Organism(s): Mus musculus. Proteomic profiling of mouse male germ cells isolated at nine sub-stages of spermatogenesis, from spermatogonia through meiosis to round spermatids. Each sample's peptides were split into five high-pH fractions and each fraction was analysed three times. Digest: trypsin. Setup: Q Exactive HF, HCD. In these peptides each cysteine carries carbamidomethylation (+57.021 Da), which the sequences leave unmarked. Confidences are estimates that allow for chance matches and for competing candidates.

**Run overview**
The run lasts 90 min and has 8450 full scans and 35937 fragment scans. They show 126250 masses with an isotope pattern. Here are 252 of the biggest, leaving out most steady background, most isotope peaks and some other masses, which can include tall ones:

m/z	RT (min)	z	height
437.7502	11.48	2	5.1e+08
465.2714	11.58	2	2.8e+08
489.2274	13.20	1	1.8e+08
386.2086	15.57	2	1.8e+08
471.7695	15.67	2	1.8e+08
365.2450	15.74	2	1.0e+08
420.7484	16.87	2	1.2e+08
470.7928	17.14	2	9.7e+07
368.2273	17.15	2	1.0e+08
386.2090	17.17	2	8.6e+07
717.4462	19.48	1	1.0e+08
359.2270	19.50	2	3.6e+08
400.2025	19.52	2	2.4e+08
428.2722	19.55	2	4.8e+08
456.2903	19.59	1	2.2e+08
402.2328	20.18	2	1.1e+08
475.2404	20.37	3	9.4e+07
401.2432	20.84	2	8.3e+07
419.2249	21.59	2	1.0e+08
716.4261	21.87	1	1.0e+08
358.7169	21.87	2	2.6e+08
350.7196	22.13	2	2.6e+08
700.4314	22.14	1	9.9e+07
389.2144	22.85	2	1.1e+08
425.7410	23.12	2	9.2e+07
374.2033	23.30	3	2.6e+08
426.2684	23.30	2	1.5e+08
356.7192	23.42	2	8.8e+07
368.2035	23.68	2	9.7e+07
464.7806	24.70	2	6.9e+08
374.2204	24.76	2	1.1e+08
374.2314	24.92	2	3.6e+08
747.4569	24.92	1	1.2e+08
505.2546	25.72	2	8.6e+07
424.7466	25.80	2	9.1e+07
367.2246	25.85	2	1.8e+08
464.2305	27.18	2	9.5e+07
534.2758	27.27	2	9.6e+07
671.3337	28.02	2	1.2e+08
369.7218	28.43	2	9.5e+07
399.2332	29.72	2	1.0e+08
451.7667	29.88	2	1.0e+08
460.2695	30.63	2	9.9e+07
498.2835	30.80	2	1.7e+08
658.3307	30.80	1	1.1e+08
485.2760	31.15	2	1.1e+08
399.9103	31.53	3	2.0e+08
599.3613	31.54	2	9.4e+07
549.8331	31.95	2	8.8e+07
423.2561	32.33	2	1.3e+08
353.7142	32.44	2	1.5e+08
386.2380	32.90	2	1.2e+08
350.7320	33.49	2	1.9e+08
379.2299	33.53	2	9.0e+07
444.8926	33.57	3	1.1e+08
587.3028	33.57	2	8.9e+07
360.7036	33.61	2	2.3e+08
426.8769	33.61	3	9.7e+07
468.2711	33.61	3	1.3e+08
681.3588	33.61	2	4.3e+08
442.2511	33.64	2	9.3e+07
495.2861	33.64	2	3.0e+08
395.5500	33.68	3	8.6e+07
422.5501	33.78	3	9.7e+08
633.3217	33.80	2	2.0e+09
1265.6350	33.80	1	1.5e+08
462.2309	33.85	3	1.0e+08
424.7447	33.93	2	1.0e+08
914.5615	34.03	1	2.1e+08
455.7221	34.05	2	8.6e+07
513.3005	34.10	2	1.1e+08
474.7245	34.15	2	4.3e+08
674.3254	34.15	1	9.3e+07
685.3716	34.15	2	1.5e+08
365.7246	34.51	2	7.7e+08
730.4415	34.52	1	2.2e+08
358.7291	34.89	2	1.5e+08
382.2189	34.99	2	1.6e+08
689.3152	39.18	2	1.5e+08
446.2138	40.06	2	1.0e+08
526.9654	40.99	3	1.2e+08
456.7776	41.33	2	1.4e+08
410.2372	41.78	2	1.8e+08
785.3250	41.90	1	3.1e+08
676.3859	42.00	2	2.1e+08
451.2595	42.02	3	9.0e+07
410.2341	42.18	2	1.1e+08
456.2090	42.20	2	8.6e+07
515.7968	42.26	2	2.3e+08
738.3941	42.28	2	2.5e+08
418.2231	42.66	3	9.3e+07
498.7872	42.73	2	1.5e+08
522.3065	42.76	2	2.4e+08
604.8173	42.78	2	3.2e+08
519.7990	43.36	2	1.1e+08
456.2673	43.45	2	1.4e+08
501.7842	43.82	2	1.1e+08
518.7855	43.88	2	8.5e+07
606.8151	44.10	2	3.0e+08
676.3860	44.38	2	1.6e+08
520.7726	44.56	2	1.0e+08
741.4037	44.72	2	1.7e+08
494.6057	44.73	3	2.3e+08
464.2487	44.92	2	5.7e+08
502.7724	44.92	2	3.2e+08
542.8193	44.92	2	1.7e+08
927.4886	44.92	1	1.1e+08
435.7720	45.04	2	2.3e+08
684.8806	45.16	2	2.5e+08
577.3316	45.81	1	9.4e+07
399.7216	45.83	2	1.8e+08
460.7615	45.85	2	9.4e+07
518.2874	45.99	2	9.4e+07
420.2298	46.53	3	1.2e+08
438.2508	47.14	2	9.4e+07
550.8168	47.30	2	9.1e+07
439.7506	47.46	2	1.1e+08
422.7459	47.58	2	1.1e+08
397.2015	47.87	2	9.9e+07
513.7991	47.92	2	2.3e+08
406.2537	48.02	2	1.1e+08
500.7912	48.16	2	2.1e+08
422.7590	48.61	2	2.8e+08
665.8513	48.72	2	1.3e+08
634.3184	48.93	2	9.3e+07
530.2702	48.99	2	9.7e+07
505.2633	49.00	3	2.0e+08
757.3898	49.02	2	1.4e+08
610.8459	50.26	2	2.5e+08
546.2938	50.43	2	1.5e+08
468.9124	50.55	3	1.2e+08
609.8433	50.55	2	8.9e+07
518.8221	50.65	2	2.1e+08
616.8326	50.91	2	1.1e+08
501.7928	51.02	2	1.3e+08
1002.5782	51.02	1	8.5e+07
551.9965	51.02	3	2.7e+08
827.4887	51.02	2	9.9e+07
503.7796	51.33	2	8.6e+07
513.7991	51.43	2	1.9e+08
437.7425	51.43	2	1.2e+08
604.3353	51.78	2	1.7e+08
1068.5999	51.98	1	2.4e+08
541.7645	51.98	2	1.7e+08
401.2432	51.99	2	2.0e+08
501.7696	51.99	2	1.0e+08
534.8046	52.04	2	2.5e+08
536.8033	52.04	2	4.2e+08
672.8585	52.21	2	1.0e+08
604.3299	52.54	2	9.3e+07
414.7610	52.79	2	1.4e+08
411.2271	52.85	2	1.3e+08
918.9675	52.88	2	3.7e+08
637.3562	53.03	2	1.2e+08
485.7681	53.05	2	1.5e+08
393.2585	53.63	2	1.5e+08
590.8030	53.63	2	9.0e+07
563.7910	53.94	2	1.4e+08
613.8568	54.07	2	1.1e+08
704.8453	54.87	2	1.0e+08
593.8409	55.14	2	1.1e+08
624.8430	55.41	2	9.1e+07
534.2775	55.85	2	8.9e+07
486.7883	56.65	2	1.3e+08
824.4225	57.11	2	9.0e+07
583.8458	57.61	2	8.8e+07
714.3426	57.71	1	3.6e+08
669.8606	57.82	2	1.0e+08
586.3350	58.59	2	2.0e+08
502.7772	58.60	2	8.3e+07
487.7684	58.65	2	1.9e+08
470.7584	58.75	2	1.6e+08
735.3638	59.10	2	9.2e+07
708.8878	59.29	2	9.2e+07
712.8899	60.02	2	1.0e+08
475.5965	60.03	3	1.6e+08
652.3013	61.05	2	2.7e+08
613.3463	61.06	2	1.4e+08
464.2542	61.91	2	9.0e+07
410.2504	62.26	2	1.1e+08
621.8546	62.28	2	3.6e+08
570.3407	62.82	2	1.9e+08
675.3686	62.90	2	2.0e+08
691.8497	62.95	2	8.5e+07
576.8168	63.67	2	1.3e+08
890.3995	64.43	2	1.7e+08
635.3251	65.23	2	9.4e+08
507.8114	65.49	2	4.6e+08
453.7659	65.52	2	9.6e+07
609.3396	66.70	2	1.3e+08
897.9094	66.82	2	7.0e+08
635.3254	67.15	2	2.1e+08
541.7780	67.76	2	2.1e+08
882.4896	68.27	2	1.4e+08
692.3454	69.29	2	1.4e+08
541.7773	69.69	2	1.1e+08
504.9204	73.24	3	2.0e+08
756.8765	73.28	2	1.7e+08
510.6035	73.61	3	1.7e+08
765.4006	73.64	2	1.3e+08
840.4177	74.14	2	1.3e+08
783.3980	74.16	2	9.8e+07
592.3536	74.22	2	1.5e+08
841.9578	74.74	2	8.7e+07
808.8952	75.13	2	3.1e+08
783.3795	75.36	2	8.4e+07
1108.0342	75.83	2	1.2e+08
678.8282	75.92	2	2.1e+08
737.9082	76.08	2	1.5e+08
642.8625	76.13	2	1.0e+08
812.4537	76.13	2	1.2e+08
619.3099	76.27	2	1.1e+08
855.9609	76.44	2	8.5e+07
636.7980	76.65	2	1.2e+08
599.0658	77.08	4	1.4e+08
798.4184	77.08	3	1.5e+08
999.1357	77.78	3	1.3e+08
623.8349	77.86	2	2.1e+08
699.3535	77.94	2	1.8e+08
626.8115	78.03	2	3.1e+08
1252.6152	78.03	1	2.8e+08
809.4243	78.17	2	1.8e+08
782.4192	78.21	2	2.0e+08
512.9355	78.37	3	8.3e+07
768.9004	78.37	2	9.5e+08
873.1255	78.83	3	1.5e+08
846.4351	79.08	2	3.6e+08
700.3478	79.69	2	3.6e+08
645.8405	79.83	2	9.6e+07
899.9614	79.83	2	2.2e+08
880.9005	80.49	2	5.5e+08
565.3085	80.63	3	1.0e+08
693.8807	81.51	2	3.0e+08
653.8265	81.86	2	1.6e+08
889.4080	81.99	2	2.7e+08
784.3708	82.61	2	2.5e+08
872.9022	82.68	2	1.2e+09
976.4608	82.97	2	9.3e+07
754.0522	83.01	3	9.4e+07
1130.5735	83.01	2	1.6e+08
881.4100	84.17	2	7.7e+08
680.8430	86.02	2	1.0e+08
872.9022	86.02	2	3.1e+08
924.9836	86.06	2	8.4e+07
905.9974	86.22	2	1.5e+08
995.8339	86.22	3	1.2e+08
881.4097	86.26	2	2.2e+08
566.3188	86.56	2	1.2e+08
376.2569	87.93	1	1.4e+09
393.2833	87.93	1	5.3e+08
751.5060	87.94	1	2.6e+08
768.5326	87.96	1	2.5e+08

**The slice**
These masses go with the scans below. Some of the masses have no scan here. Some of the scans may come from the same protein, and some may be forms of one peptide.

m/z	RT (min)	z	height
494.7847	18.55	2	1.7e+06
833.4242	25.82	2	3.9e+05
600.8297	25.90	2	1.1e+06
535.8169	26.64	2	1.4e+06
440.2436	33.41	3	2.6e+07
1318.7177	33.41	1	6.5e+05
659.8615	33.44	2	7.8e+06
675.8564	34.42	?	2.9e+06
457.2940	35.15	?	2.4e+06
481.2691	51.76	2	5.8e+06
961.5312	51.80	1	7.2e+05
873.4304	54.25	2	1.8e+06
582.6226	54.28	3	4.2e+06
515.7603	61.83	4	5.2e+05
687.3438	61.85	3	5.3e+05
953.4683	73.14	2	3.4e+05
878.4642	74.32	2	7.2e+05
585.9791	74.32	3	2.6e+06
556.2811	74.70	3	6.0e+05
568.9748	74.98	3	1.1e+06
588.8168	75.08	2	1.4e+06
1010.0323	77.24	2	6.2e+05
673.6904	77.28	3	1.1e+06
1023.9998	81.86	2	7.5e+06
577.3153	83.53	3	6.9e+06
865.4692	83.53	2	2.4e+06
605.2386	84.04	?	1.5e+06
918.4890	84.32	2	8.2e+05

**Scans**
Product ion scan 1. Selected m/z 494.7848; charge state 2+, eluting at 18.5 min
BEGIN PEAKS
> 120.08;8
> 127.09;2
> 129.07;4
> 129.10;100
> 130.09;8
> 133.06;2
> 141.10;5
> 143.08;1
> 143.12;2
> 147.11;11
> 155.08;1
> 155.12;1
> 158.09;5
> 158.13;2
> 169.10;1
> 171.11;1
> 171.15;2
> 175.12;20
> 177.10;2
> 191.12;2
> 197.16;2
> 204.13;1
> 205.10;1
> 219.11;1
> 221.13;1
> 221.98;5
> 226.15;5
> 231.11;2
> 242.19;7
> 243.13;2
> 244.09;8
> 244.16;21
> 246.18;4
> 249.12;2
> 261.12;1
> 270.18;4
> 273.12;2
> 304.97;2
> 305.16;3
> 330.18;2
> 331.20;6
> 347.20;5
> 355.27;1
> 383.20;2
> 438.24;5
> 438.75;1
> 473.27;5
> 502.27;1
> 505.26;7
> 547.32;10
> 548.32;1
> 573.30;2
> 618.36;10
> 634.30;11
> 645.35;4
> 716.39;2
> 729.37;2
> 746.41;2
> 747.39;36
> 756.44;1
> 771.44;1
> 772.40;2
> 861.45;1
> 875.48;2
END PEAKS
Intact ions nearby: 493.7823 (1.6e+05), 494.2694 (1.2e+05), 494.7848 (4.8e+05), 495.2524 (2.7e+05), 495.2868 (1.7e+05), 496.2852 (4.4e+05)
Sequence: LKLESSSPK, probability 99%
Source protein: Telomere-associated protein RIF1 (Rif1, Q6PR54)
Fragment annotation:
129.10	y1-18
130.09	y1-17
147.11	y1
226.15	y2-18
242.19	b2
244.16	y2
331.20	y3
355.27	b3
438.24	y8^2
505.26	y5
634.30	y6
729.37	y7-18
747.39	y7
875.48	y8

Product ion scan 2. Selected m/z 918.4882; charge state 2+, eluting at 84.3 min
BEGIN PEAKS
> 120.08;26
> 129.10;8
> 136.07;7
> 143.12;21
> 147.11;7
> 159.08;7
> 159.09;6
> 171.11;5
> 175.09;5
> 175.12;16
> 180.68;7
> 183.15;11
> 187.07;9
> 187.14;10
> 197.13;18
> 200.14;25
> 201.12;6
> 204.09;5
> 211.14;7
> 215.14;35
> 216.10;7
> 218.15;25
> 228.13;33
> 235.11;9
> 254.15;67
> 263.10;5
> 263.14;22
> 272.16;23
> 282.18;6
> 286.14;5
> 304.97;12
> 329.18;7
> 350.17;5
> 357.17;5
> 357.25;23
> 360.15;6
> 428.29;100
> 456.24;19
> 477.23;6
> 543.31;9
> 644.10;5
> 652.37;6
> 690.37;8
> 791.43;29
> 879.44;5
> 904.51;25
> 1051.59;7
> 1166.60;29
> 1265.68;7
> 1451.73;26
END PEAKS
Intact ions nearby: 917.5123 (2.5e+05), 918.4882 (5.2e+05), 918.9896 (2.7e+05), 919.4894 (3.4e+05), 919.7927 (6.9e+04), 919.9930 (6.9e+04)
Sequence: LTGIGEVDFLTFDPIAK, probability 99%
Source protein: TATA box-binding protein-associated factor RNA polymerase I subunit B (Taf1b, P97358)
Fragment annotation:
120.08	imm. F
129.10	y1-18
143.12	internal-GI-28
147.11	y1
159.08	internal-TG
171.11	internal-GI
183.15	internal-PI-28
187.07	internal-GE
187.14	a2
197.13	b2-18
200.14	y2-18
201.12	y2-17
211.14	internal-PI
215.14	b2
218.15	y2
228.13	internal-GIG
235.11	internal-DF-28
254.15	b3-18
263.10	internal-DF
272.16	b3
282.18	internal-PIA
329.18	internal-TGIG
360.15	internal-FDP
428.29	y4
477.23	internal-DFLT
543.31	y5
652.37	b7-18
690.37	y6
791.43	y7
904.51	y8
1051.59	y9
1166.60	y10
1265.68	y11
1451.73	y13

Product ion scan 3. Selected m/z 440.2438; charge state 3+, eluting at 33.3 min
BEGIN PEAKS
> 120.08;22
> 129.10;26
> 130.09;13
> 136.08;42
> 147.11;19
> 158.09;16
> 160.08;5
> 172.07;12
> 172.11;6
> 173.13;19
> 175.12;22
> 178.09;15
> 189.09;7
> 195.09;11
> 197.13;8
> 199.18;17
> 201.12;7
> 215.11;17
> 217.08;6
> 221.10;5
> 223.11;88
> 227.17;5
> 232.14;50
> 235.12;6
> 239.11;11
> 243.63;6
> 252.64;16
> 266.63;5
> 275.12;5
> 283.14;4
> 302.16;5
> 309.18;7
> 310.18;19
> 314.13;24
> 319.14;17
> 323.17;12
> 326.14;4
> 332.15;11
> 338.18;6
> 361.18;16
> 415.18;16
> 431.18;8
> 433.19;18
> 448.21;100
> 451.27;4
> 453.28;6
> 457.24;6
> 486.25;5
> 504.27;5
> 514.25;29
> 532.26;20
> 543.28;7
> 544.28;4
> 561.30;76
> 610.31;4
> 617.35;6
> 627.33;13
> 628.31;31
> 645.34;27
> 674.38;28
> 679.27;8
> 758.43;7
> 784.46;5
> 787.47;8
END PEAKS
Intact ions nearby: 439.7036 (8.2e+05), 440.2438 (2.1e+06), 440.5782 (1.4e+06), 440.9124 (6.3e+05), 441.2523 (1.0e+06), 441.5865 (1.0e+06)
Sequence: GHHTVLLLSEGR, probability 99%
Source protein: 2-hydroxyacylsphingosine 1-beta-galactosyltransferase (Ugt8, Q64676)
Fragment annotation:
158.09	y1-17
173.13	internal-TV-28
175.12	y1
189.09	internal-SE-28
195.09	b2
199.18	internal-LL-28
201.12	internal-TV
215.11	y2-17
217.08	internal-SE
221.10	internal-HT-18
227.17	internal-LL
232.14	y2
239.11	internal-HT
266.63	b5^2
275.12	internal-HH
314.13	b3-18
323.17	b6^2
332.15	b3
338.18	internal-HTV
361.18	y3
415.18	b4-18
431.18	y4-17
433.19	b4
448.21	y4
451.27	internal-HTVL
504.27	a5
514.25	b5-18
532.26	b5
543.28	y5-18
544.28	y5-17
561.30	y5
617.35	a6
627.33	b6-18
645.34	b6
674.38	y6
758.43	b7
787.47	y7

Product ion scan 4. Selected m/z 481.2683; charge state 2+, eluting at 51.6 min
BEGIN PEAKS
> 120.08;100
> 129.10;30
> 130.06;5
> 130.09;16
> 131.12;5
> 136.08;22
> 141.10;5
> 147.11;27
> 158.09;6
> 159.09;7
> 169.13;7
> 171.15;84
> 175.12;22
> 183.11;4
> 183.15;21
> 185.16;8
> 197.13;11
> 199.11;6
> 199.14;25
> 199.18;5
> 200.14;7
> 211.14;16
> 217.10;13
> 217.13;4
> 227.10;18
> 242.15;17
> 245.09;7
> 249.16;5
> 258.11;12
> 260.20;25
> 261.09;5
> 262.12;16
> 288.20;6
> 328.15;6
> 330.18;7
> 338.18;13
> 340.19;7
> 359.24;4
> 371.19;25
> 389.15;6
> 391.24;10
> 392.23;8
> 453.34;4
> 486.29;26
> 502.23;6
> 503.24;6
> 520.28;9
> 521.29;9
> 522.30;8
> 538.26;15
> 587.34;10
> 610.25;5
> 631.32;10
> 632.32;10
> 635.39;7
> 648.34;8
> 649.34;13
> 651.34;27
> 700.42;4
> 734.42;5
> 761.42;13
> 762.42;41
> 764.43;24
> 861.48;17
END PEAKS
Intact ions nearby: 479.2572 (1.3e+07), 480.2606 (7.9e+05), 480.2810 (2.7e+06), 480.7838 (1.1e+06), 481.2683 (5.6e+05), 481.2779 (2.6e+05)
Sequence: FNITPEIK, probability 90%
Source protein: Carnitine O-acetyltransferase (Crat, P47934)
Fragment annotation:
120.08	imm. F
129.10	y1-18
130.09	y1-17
147.11	y1
245.09	b2-17
260.20	y2
262.12	b2
328.15	internal-TPE
340.19	internal-PEI
486.29	y4
587.34	y5
700.42	y6

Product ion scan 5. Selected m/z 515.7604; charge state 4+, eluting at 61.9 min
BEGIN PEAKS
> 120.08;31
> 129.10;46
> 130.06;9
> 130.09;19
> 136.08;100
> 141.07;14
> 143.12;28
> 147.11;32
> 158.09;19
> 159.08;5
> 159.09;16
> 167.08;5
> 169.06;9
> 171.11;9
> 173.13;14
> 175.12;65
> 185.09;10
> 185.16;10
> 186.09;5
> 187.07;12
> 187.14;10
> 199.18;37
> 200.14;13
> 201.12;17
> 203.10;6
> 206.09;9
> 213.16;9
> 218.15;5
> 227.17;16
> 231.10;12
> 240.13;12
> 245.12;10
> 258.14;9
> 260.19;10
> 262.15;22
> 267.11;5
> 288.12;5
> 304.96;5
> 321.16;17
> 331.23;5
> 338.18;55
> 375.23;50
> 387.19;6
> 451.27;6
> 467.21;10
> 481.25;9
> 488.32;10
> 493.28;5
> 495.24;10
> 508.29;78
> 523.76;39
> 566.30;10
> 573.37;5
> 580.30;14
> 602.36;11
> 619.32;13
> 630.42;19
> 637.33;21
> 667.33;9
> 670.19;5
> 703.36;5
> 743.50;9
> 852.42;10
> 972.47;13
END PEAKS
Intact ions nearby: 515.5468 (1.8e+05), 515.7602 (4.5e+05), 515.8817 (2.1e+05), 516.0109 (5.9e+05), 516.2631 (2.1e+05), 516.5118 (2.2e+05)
Sequence: LLEHVEMHGLYTEGLYR, probability 99%
Source protein: Unconventional myosin-IXb (Myo9b, Q9QY06)
Fragment annotation:
136.08	imm. Y
143.12	internal-GL-28
158.09	y1-17
159.08	internal-EG-28
169.06	internal-EG-18
171.11	internal-GL
175.12	y1
187.07	internal-EG
199.18	a2
203.10	internal-TE-28
227.17	b2
231.10	internal-TE
267.11	internal-EH
288.12	internal-TEG
321.16	y2-17
338.18	y2
451.27	y3
493.28	b4
495.24	b8^2
508.29	y4
523.76	b9^2
580.30	b10^2
619.32	y5-18
637.33	y5
852.42	b7

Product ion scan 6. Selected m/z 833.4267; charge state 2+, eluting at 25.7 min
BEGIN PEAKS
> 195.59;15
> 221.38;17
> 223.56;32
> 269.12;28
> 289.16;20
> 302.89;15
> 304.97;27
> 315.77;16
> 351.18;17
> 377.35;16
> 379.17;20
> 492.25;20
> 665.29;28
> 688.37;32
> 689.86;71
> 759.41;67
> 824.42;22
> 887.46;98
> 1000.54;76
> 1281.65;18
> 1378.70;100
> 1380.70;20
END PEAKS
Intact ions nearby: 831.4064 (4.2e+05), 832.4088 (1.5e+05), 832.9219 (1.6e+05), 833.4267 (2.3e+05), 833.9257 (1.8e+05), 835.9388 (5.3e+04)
Sequence: ASQPSGHLQASQALNR selected as M+1, probability 90%
Source protein: DNA topoisomerase 3-alpha (Top3a, O70157)
Fragment annotation:
269.12	b3-18
289.16	y2
379.17	internal-PSGH
492.25	internal-PSGHL
665.29	b7
688.37	y6
689.86	y13^2
759.41	y7
824.42	parent-17^2
887.46	y8
1000.54	y9
1281.65	y12
1378.70	y13

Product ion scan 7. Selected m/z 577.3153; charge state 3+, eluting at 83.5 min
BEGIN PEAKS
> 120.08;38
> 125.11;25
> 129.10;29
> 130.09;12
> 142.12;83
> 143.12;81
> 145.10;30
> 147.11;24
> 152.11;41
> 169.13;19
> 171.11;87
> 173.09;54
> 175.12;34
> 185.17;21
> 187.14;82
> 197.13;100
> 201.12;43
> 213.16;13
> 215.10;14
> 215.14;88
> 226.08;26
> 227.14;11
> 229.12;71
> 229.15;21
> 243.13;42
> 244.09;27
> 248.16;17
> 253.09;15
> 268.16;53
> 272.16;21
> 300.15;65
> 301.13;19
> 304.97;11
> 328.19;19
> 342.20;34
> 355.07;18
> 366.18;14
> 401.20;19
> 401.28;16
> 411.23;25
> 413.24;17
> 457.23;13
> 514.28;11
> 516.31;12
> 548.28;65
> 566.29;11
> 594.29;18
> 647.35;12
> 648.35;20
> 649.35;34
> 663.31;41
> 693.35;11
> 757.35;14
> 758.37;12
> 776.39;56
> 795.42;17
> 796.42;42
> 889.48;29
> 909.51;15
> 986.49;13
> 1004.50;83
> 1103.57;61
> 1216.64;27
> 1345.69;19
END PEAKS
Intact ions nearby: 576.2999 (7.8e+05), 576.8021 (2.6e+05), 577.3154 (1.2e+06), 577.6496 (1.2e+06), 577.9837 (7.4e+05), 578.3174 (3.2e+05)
Sequence: LTAVELVDILDHYTK, probability 99%
Source protein: 2-hydroxyacylsphingosine 1-beta-galactosyltransferase (Ugt8, Q64676)
Fragment annotation:
129.10	y1-18
130.09	y1-17
147.11	y1
187.14	a2
197.13	b2-18
215.14	b2
248.16	y2
268.16	b3-18
272.16	internal-TAV
300.15	internal-AVE
328.19	internal-LVD
342.20	internal-VEL
366.18	internal-LDH
401.20	internal-TAVE
411.23	y3
413.24	internal-AVEL
457.23	internal-ELVD
514.28	b5
548.28	y4
663.31	y5
758.37	y6-18
776.39	y6
889.48	y7
986.49	y8-18
1004.50	y8
1103.57	y9
1345.69	y11

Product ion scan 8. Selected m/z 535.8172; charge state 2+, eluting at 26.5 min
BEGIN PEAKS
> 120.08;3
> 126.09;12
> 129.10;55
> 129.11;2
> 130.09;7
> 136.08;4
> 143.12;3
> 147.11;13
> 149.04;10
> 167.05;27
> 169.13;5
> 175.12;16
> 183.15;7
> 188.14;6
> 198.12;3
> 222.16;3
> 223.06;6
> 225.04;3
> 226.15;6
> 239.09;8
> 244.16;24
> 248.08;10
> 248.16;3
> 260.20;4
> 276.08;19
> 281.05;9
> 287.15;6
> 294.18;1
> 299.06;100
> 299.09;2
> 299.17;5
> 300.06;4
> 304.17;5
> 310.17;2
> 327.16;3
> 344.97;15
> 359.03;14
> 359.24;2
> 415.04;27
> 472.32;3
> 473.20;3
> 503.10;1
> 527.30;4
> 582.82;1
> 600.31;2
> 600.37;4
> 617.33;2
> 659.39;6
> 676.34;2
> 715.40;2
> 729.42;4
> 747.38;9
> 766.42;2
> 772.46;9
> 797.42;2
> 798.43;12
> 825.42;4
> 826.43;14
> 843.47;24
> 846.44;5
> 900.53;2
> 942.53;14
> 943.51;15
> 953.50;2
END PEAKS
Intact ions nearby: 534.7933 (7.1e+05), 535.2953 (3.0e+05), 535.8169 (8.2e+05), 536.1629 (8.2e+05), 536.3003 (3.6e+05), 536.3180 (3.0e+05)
Sequence: KVNEQLALR, probability 90%
Source protein: Centrosomal protein of 290 kDa (Cep290, Q6A078)
Fragment annotation:
129.11	imm. R
175.12	y1
359.24	y3
472.32	y4
527.30	parent-17^2
600.37	y5
729.42	y6
766.42	b7-17
826.43	y7-17
843.47	y7
942.53	y8

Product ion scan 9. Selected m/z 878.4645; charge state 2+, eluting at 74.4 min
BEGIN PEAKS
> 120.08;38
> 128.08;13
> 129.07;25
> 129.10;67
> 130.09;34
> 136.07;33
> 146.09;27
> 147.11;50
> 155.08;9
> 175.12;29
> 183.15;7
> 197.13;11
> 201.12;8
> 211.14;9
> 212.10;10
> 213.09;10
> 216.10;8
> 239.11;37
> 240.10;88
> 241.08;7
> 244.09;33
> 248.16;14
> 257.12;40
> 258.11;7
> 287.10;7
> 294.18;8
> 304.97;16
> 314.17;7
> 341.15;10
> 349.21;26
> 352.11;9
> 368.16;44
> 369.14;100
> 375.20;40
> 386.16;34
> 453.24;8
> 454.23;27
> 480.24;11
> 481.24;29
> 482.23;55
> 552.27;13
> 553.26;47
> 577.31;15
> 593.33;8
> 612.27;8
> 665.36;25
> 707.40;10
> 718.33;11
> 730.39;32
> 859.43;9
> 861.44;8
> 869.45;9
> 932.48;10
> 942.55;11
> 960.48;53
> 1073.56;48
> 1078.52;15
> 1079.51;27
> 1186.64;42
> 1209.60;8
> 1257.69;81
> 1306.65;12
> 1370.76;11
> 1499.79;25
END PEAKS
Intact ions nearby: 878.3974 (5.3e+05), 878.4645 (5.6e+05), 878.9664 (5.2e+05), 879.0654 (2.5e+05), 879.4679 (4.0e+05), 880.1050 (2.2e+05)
Sequence: QQEIALITEHLMTTK, probability 99%
Source protein: Telomere-associated protein RIF1 (Rif1, Q6PR54)
Fragment annotation:
129.10	y1-18
130.09	y1-17
147.11	y1
239.11	b2-18
240.10	b2-17
248.16	y2
257.12	b2
258.11	internal-QE
314.17	internal-EIA
349.21	y3
368.16	b3-18
369.14	b3-17
386.16	b3
480.24	y4
481.24	b4-18
482.23	b4-17
552.27	b5-18
553.26	b5-17
593.33	y5
665.36	b6-18
730.39	y6
859.43	y7
869.45	parent-18^2
960.48	y8
1073.56	y9
1186.64	y10
1257.69	y11
1370.76	y12
1499.79	y13

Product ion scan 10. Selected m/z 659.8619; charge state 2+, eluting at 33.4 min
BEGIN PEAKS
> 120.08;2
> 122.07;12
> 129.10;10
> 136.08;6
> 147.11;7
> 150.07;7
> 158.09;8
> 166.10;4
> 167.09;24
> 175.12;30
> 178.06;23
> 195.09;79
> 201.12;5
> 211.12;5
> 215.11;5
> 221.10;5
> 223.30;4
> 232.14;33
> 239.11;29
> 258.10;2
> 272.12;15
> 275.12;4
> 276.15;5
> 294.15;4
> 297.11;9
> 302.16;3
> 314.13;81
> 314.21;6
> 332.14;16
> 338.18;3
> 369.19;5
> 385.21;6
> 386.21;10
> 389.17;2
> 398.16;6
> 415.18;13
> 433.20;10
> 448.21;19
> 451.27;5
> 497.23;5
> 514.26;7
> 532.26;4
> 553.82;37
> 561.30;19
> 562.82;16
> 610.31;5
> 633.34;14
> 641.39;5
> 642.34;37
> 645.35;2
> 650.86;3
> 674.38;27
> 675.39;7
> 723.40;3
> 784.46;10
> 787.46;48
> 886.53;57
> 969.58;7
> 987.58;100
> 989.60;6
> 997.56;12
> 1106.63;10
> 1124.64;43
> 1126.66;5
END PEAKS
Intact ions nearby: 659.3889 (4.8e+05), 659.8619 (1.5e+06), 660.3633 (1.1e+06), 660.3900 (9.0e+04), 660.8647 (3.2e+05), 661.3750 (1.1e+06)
The same neutral mass as scan 3, at another charge and at about the same time. Recurring here: scan 3's b5, b6, y1, y2, y4, y5, y6 and y7.
Sequence: GHHTVLLLSEGR, probability 99%
Source protein: 2-hydroxyacylsphingosine 1-beta-galactosyltransferase (Ugt8, Q64676)
Fragment annotation:
158.09	y1-17
167.09	a2
175.12	y1
195.09	b2
201.12	internal-TV
211.12	internal-HT-28
215.11	y2-17
221.10	internal-HT-18
232.14	y2
239.11	internal-HT
275.12	internal-HH
314.13	b3-18
314.21	internal-TVL
332.14	b3
338.18	internal-HTV
415.18	b4-18
433.20	b4
448.21	y4
514.26	b5-18
532.26	b5
553.82	y10-18^2
561.30	y5
562.82	y10^2
645.35	b6
650.86	parent-18^2
674.38	y6
787.46	y7
886.53	y8
987.58	y9
1106.63	y10-18
1124.64	y10

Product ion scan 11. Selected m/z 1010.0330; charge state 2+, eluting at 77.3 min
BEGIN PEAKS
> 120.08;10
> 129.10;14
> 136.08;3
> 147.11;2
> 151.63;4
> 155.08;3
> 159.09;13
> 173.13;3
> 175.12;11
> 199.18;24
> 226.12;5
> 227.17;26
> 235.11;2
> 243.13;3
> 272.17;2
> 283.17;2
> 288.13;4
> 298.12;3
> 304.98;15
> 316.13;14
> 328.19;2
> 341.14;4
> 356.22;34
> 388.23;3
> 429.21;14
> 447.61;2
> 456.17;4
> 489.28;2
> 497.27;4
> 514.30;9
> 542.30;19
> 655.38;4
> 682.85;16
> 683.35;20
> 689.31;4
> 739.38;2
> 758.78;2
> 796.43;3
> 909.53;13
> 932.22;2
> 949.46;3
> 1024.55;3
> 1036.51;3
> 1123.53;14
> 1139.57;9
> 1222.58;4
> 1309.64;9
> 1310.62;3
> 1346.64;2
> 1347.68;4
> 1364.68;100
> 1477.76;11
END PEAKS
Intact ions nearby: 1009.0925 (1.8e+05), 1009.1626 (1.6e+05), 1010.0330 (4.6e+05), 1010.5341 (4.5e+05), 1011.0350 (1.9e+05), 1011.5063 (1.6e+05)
Sequence: LIEWLPQN(+0.98)DLLGHSNIR, probability 99%
Source protein: 2-hydroxyacylsphingosine 1-beta-galactosyltransferase (Ugt8, Q64676)
Fragment annotation:
159.09	imm. W
175.12	y1
199.18	a2
226.12	internal-PQ
227.17	b2
243.13	internal-IE
288.13	internal-EW-28
298.12	internal-EW-18
316.13	internal-EW
341.14	internal-PQN(+0.98)
356.22	b3
429.21	internal-IEW
456.17	internal-PQN(+0.98)D
489.28	y4
514.30	a4
542.30	b4
655.38	b5
682.85	y12^2
683.35	y6
739.38	y13^2
796.43	y7
909.53	y8
1024.55	y9
1139.57	y10
1347.68	y12-17
1364.68	y12
1477.76	y13

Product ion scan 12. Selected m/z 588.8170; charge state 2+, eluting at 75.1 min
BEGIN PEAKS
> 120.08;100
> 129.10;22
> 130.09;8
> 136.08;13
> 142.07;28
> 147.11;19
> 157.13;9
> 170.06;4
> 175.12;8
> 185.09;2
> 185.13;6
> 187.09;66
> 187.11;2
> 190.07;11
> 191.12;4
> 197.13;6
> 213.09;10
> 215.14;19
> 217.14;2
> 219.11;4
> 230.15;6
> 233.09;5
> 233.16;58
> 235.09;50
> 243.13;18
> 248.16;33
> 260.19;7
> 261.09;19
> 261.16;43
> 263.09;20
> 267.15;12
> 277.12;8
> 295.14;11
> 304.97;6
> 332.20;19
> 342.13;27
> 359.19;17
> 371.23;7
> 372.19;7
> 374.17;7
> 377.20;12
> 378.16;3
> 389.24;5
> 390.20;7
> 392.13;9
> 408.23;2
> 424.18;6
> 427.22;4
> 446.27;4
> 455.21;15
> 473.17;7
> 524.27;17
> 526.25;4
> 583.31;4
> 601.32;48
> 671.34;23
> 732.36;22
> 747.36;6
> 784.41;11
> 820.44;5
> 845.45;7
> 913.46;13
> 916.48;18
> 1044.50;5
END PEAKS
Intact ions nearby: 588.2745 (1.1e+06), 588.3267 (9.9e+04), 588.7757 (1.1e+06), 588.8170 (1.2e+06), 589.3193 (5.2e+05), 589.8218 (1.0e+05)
Sequence: LFAIMPDELK, probability 99%
Source protein: Sorting nexin-13 (Snx13, Q6PHS6)
Fragment annotation:
120.08	imm. F
129.10	y1-18
130.09	y1-17
147.11	y1
233.16	a2
260.19	y2
261.16	b2
332.20	b3
342.13	internal-PDE
371.23	y3-18
389.24	y3
455.21	internal-PDEL
473.17	internal-MPDE
583.31	y5-18
601.32	y5
732.36	y6
916.48	y8
Looks chimeric with: MMEIFFETK (2+, m/z 588.28): y2 248.16, b2 263.09, y3 377.20, b3 392.13, y4 524.27, y5 671.34, y7 913.46, y8 1044.50

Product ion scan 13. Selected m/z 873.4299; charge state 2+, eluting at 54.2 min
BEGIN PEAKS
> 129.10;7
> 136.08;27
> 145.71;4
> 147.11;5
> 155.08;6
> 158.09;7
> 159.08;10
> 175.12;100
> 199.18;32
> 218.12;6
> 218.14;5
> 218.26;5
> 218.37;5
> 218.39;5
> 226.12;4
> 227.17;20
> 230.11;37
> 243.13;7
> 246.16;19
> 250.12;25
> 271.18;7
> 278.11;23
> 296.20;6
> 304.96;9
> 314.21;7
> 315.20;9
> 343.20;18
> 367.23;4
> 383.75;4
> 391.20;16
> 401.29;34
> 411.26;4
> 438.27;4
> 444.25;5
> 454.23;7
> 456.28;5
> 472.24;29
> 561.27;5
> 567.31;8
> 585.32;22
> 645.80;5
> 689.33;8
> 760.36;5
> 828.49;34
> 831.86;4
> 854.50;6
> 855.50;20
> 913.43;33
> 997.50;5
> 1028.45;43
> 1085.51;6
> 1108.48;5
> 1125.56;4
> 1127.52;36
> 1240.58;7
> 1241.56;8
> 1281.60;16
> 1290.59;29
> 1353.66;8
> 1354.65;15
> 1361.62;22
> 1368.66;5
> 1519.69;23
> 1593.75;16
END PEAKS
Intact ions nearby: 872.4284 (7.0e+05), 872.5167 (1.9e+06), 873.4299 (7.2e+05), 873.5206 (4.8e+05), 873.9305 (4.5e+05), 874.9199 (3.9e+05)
Sequence: LLSAAYVDSHQWEAR, probability 99%
Source protein: Small ribosomal subunit protein mS27 (Mrps27, Q8BK72)
Fragment annotation:
136.08	imm. Y
158.09	y1-17
159.08	internal-SA
175.12	y1
199.18	a2
227.17	b2
230.11	internal-SAA
246.16	y2
296.20	b3-18
314.21	b3
343.20	internal-LSAA
367.23	b4-18
438.27	b5-18
456.28	b5
561.27	y4
645.80	y10^2
689.33	y5
913.43	y7
1028.45	y8
1127.52	y9
1290.59	y10
1353.66	b12-18
1354.65	b12-17
1361.62	y11
1519.69	y13

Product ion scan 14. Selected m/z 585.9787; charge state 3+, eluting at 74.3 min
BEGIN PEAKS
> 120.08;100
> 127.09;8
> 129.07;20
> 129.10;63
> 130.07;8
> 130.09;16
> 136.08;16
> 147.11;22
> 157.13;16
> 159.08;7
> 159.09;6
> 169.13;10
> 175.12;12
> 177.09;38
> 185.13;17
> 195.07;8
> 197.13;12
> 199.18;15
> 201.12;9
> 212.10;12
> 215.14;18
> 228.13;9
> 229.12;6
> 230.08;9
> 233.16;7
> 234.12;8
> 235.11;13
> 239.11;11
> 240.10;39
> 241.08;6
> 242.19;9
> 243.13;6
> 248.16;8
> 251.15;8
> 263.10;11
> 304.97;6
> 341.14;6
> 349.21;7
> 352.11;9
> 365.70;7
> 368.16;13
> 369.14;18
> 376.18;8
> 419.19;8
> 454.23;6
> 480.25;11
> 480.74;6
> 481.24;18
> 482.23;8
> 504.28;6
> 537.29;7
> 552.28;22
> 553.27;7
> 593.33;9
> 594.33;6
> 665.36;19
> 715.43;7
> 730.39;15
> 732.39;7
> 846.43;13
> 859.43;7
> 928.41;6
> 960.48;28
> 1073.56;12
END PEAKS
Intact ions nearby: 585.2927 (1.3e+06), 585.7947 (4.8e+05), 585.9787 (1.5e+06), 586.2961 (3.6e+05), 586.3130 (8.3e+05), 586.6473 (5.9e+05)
Same neutral mass as scan 9, at another charge and at about the same time. Shared peaks include that scan's y2, y3, y4, y5, y6, y7, y8 and y9.
Sequence: QQEIALITEHLMTTK, probability 99%
Source protein: Telomere-associated protein RIF1 (Rif1, Q6PR54)
Fragment annotation:
129.10	y1-18
130.09	y1-17
147.11	y1
239.11	b2-18
240.10	b2-17
248.16	y2
349.21	y3
365.70	y6^2
368.16	b3-18
369.14	b3-17
480.25	y4
480.74	y8^2
481.24	b4-18
482.23	b4-17
537.29	y9^2
552.28	b5-18
593.33	y5
665.36	b6-18
730.39	y6
859.43	y7
960.48	y8
1073.56	y9

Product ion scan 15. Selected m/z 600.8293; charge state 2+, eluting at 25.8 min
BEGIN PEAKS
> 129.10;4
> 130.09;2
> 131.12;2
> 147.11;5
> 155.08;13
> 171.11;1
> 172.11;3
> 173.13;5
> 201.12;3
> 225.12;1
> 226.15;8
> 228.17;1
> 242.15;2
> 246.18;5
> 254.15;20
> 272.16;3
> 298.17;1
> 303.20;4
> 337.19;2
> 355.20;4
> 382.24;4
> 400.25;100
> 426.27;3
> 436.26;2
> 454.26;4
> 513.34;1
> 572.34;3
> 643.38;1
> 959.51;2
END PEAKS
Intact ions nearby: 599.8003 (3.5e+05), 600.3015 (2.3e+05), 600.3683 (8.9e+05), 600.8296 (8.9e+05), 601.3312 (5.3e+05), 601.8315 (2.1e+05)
Sequence: LQSTQAPSLQK, probability 90%
Source protein: Sorting nexin-13 (Snx13, Q6PHS6)
Fragment annotation:
129.10	y1-18
130.09	y1-17
147.11	y1
225.12	b2-17
242.15	b2
572.34	y5
643.38	y6
959.51	y9

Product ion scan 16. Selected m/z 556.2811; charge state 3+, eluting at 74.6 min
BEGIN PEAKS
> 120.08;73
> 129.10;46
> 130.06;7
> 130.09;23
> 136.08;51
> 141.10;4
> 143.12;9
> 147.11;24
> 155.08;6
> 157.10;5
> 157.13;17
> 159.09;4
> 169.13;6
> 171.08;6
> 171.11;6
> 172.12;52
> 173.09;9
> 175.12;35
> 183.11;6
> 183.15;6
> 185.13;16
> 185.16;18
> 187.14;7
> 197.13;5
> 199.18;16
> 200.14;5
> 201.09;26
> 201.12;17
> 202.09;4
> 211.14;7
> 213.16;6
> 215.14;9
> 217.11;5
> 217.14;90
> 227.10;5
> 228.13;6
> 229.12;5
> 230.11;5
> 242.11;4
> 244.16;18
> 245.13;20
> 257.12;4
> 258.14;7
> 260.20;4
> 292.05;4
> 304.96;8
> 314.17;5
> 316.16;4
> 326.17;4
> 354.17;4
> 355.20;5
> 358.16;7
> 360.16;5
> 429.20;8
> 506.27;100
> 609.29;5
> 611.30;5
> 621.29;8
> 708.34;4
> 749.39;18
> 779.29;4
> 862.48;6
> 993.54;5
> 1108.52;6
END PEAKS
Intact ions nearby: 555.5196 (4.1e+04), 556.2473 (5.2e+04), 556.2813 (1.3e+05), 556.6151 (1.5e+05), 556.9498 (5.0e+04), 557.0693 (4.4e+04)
Sequence: MLAELDMLKDPSFR selected as M+1, probability 99%
Source protein: Sorting nexin-13 (Snx13, Q6PHS6)
Fragment annotation:
120.08	imm. F
175.12	y1
217.14	a2
245.13	b2
314.17	internal-LAE
316.16	b3
358.16	internal-ELD
360.16	internal-LDM
429.20	internal-AELD
506.27	y4
611.30	y10^2
621.29	y5
749.39	y6
862.48	y7
1108.52	y9

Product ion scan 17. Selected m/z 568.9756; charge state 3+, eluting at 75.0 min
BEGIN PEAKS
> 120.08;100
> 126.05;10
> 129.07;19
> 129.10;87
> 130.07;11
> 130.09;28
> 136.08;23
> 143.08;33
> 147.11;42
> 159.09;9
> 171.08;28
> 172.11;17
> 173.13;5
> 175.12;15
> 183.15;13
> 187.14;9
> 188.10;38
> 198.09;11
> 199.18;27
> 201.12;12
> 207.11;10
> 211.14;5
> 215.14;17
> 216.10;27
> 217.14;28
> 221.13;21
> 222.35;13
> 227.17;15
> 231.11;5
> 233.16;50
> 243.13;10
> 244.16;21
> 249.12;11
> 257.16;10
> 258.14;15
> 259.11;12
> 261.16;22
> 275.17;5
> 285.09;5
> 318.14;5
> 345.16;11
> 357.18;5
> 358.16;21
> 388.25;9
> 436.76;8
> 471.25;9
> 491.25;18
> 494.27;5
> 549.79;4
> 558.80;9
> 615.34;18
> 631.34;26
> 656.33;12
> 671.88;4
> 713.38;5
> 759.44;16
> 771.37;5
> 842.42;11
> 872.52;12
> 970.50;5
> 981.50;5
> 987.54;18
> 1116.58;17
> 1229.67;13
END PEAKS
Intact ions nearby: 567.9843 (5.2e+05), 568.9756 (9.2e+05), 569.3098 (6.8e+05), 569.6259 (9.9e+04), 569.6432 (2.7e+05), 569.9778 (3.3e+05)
Sequence: NTFIIEDLKNELQK, probability 99%
Source protein: Centrosomal protein of 290 kDa (Cep290, Q6A078)
Fragment annotation:
120.08	imm. F
129.10	y1-18
130.09	y1-17
147.11	y1
188.10	a2
198.09	b2-18
216.10	b2
257.16	y2-18
258.14	y2-17
275.17	y2
345.16	b3-18
357.18	internal-NEL
358.16	internal-IED
388.25	y3
436.76	y7^2
494.27	y8^2
549.79	y9-18^2
558.80	y9^2
615.34	y10^2
631.34	y5
671.88	y11^2
759.44	y6
872.52	y7
987.54	y8
1116.58	y9
1229.67	y10

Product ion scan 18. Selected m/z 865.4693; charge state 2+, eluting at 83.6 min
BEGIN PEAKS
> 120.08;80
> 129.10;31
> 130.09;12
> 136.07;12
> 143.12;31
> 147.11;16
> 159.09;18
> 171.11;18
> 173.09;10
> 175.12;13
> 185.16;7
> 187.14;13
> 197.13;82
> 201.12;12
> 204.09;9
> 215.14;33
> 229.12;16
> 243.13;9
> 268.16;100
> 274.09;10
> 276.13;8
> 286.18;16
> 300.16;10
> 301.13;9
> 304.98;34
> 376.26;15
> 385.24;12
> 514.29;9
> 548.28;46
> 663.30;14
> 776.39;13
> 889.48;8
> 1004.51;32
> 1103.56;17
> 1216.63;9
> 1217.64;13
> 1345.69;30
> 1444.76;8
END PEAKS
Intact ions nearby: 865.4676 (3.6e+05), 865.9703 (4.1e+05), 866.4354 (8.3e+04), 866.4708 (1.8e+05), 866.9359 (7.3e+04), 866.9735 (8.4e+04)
Same neutral mass as scan 7, at another charge and at about the same time. The peaks in common include scan 7's y1, y4, y5, y6, y7, y8, y9 and y11.
Sequence: LTAVELVDILDHYTK, probability 99%
Source protein: 2-hydroxyacylsphingosine 1-beta-galactosyltransferase (Ugt8, Q64676)
Fragment annotation:
129.10	y1-18
130.09	y1-17
136.07	imm. Y
143.12	internal-AV-28
147.11	y1
171.11	internal-AV
173.09	internal-TA
187.14	a2
197.13	b2-18
201.12	internal-VE-28
215.14	b2
229.12	internal-VE
243.13	internal-EL
268.16	b3-18
286.18	b3
301.13	internal-HY
385.24	b4
514.29	b5
548.28	y4
663.30	y5
776.39	y6
889.48	y7
1004.51	y8
1103.56	y9
1345.69	y11
1444.76	y12

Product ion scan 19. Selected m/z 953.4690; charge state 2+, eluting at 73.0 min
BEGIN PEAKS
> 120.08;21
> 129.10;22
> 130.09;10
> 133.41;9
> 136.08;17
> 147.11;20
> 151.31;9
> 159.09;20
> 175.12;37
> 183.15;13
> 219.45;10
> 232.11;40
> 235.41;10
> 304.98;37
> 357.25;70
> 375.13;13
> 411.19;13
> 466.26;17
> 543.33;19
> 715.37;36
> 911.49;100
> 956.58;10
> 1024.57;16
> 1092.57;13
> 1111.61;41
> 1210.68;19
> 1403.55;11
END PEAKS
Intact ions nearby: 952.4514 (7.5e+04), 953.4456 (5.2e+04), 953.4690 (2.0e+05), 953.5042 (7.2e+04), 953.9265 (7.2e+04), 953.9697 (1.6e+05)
Sequence: CVDSSFVSLPVPESNLR, probability 90%
Source protein: Telomere-associated protein RIF1 (Rif1, Q6PR54)
Fragment annotation:
120.08	imm. F
175.12	y1
232.11	a2
375.13	b3
715.37	y6
911.49	y8
1024.57	y9
1111.61	y10
1210.68	y11

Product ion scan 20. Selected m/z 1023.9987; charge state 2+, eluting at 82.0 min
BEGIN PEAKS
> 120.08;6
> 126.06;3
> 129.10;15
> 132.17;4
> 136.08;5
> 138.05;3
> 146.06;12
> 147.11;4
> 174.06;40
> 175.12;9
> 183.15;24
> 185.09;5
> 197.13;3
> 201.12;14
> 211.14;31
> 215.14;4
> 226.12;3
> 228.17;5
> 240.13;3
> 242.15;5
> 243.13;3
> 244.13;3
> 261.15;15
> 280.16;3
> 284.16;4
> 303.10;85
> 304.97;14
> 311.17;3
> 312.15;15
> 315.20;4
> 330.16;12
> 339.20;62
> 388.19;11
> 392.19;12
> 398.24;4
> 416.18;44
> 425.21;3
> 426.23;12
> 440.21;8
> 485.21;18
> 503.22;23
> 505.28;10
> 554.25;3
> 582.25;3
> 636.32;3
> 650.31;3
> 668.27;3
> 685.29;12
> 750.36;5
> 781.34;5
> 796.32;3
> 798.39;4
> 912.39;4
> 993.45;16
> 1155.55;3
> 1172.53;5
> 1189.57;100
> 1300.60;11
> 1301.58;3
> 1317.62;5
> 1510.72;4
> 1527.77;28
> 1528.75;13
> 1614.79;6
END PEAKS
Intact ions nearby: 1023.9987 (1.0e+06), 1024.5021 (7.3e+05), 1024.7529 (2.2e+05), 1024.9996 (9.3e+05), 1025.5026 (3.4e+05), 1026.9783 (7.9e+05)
Sequence: unknown

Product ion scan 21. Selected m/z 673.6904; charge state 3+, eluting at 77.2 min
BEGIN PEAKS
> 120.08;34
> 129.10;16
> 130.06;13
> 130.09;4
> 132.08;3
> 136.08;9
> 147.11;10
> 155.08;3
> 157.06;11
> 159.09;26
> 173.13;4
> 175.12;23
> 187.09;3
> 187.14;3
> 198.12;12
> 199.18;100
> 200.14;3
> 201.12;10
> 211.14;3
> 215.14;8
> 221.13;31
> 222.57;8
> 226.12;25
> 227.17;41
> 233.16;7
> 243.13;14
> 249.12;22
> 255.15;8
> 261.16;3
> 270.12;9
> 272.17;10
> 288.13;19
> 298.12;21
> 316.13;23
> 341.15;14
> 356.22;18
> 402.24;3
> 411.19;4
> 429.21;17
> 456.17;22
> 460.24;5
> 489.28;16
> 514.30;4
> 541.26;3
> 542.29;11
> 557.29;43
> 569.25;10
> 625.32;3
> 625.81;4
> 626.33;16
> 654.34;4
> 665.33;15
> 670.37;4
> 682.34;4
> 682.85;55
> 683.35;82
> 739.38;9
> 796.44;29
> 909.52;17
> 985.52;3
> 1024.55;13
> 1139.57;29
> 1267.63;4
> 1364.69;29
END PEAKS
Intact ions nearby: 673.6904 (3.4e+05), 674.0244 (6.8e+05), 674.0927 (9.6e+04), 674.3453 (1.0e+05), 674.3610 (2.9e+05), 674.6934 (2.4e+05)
Same neutral mass as scan 11, in a different charge state and at about the same time. The peaks in common include scan 11's y6, y7, y8, y9, y10, y12, y12^2 and y13^2.
Sequence: LIEWLPQN(+0.98)DLLGHSNIR, probability 99%
Source protein: 2-hydroxyacylsphingosine 1-beta-galactosyltransferase (Ugt8, Q64676)
Fragment annotation:
159.09	imm. W
175.12	y1
198.12	internal-PQ-28
199.18	a2
211.14	internal-LP
215.14	internal-IE-28
226.12	internal-PQ
227.17	b2
243.13	internal-IE
288.13	internal-EW-28
298.12	internal-EW-18
316.13	internal-EW
341.15	internal-PQN(+0.98)
356.22	b3
402.24	y3
429.21	internal-IEW
456.17	internal-PQN(+0.98)D
489.28	y4
542.29	b4
569.25	internal-PQN(+0.98)DL
625.32	y11-18^2
625.81	y11-17^2
626.33	y5
665.33	y6-18
682.85	y12^2
683.35	y6
739.38	y13^2
796.44	y7
909.52	y8
1024.55	y9
1139.57	y10
1267.63	y11
1364.69	y12

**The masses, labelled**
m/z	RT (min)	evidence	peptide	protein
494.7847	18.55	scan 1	LKLESSSPK	Rif1
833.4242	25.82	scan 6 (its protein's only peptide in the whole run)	ASQPSGHLQASQALNR selected as M+1	Top3a (rests on one peptide)
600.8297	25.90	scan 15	LQSTQAPSLQK	Snx13
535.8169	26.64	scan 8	KVNEQLALR	Cep290
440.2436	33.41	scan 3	GHHTVLLLSEGR	Ugt8
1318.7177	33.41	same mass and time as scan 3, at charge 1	GHHTVLLLSEGR	Ugt8
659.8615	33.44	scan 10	GHHTVLLLSEGR	Ugt8
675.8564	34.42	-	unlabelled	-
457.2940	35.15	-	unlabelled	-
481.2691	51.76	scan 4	FNITPEIK	Crat
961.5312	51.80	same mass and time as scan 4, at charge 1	FNITPEIK	Crat
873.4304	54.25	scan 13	LLSAAYVDSHQWEAR	Mrps27
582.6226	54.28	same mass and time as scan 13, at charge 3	LLSAAYVDSHQWEAR	Mrps27
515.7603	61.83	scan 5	LLEHVEMHGLYTEGLYR	Myo9b
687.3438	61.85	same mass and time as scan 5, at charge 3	LLEHVEMHGLYTEGLYR	Myo9b
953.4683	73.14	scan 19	CVDSSFVSLPVPESNLR	Rif1
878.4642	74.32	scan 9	QQEIALITEHLMTTK	Rif1
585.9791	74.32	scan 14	QQEIALITEHLMTTK	Rif1
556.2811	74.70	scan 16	MLAELDMLKDPSFR selected as M+1	Snx13
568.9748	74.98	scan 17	NTFIIEDLKNELQK	Cep290
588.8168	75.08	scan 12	LFAIMPDELK	Snx13
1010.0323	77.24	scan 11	LIEWLPQN(+0.98)DLLGHSNIR	Ugt8
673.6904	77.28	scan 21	LIEWLPQN(+0.98)DLLGHSNIR	Ugt8
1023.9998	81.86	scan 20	unlabelled	-
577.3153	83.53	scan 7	LTAVELVDILDHYTK	Ugt8
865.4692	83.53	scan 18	LTAVELVDILDHYTK	Ugt8
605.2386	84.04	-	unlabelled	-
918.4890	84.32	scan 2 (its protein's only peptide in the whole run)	LTGIGEVDFLTFDPIAK	Taf1b (rests on one peptide)

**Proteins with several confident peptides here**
- Scans 1, 9, 14 and 19: 3 peptides of Telomere-associated protein RIF1 (Rif1, Q6PR54). These scans cover residues 218-232, 1023-1031 and 1641-1657 of its 2419 residues.
- Scans 3, 7, 10, 11, 18 and 21: 3 peptides of 2-hydroxyacylsphingosine 1-beta-galactosyltransferase (Ugt8, Q64676). These scans cover residues 49-60, 98-112 and 337-353 of its 541 residues.
- Scans 8 and 17: 2 peptides of Centrosomal protein of 290 kDa (Cep290, Q6A078). These scans cover residues 143-151 and 374-387 of its 2472 residues.
- Scans 12, 15 and 16: 3 peptides of Sorting nexin-13 (Snx13, Q6PHS6). These scans cover residues 512-525, 870-879 and 946-956 of its 957 residues.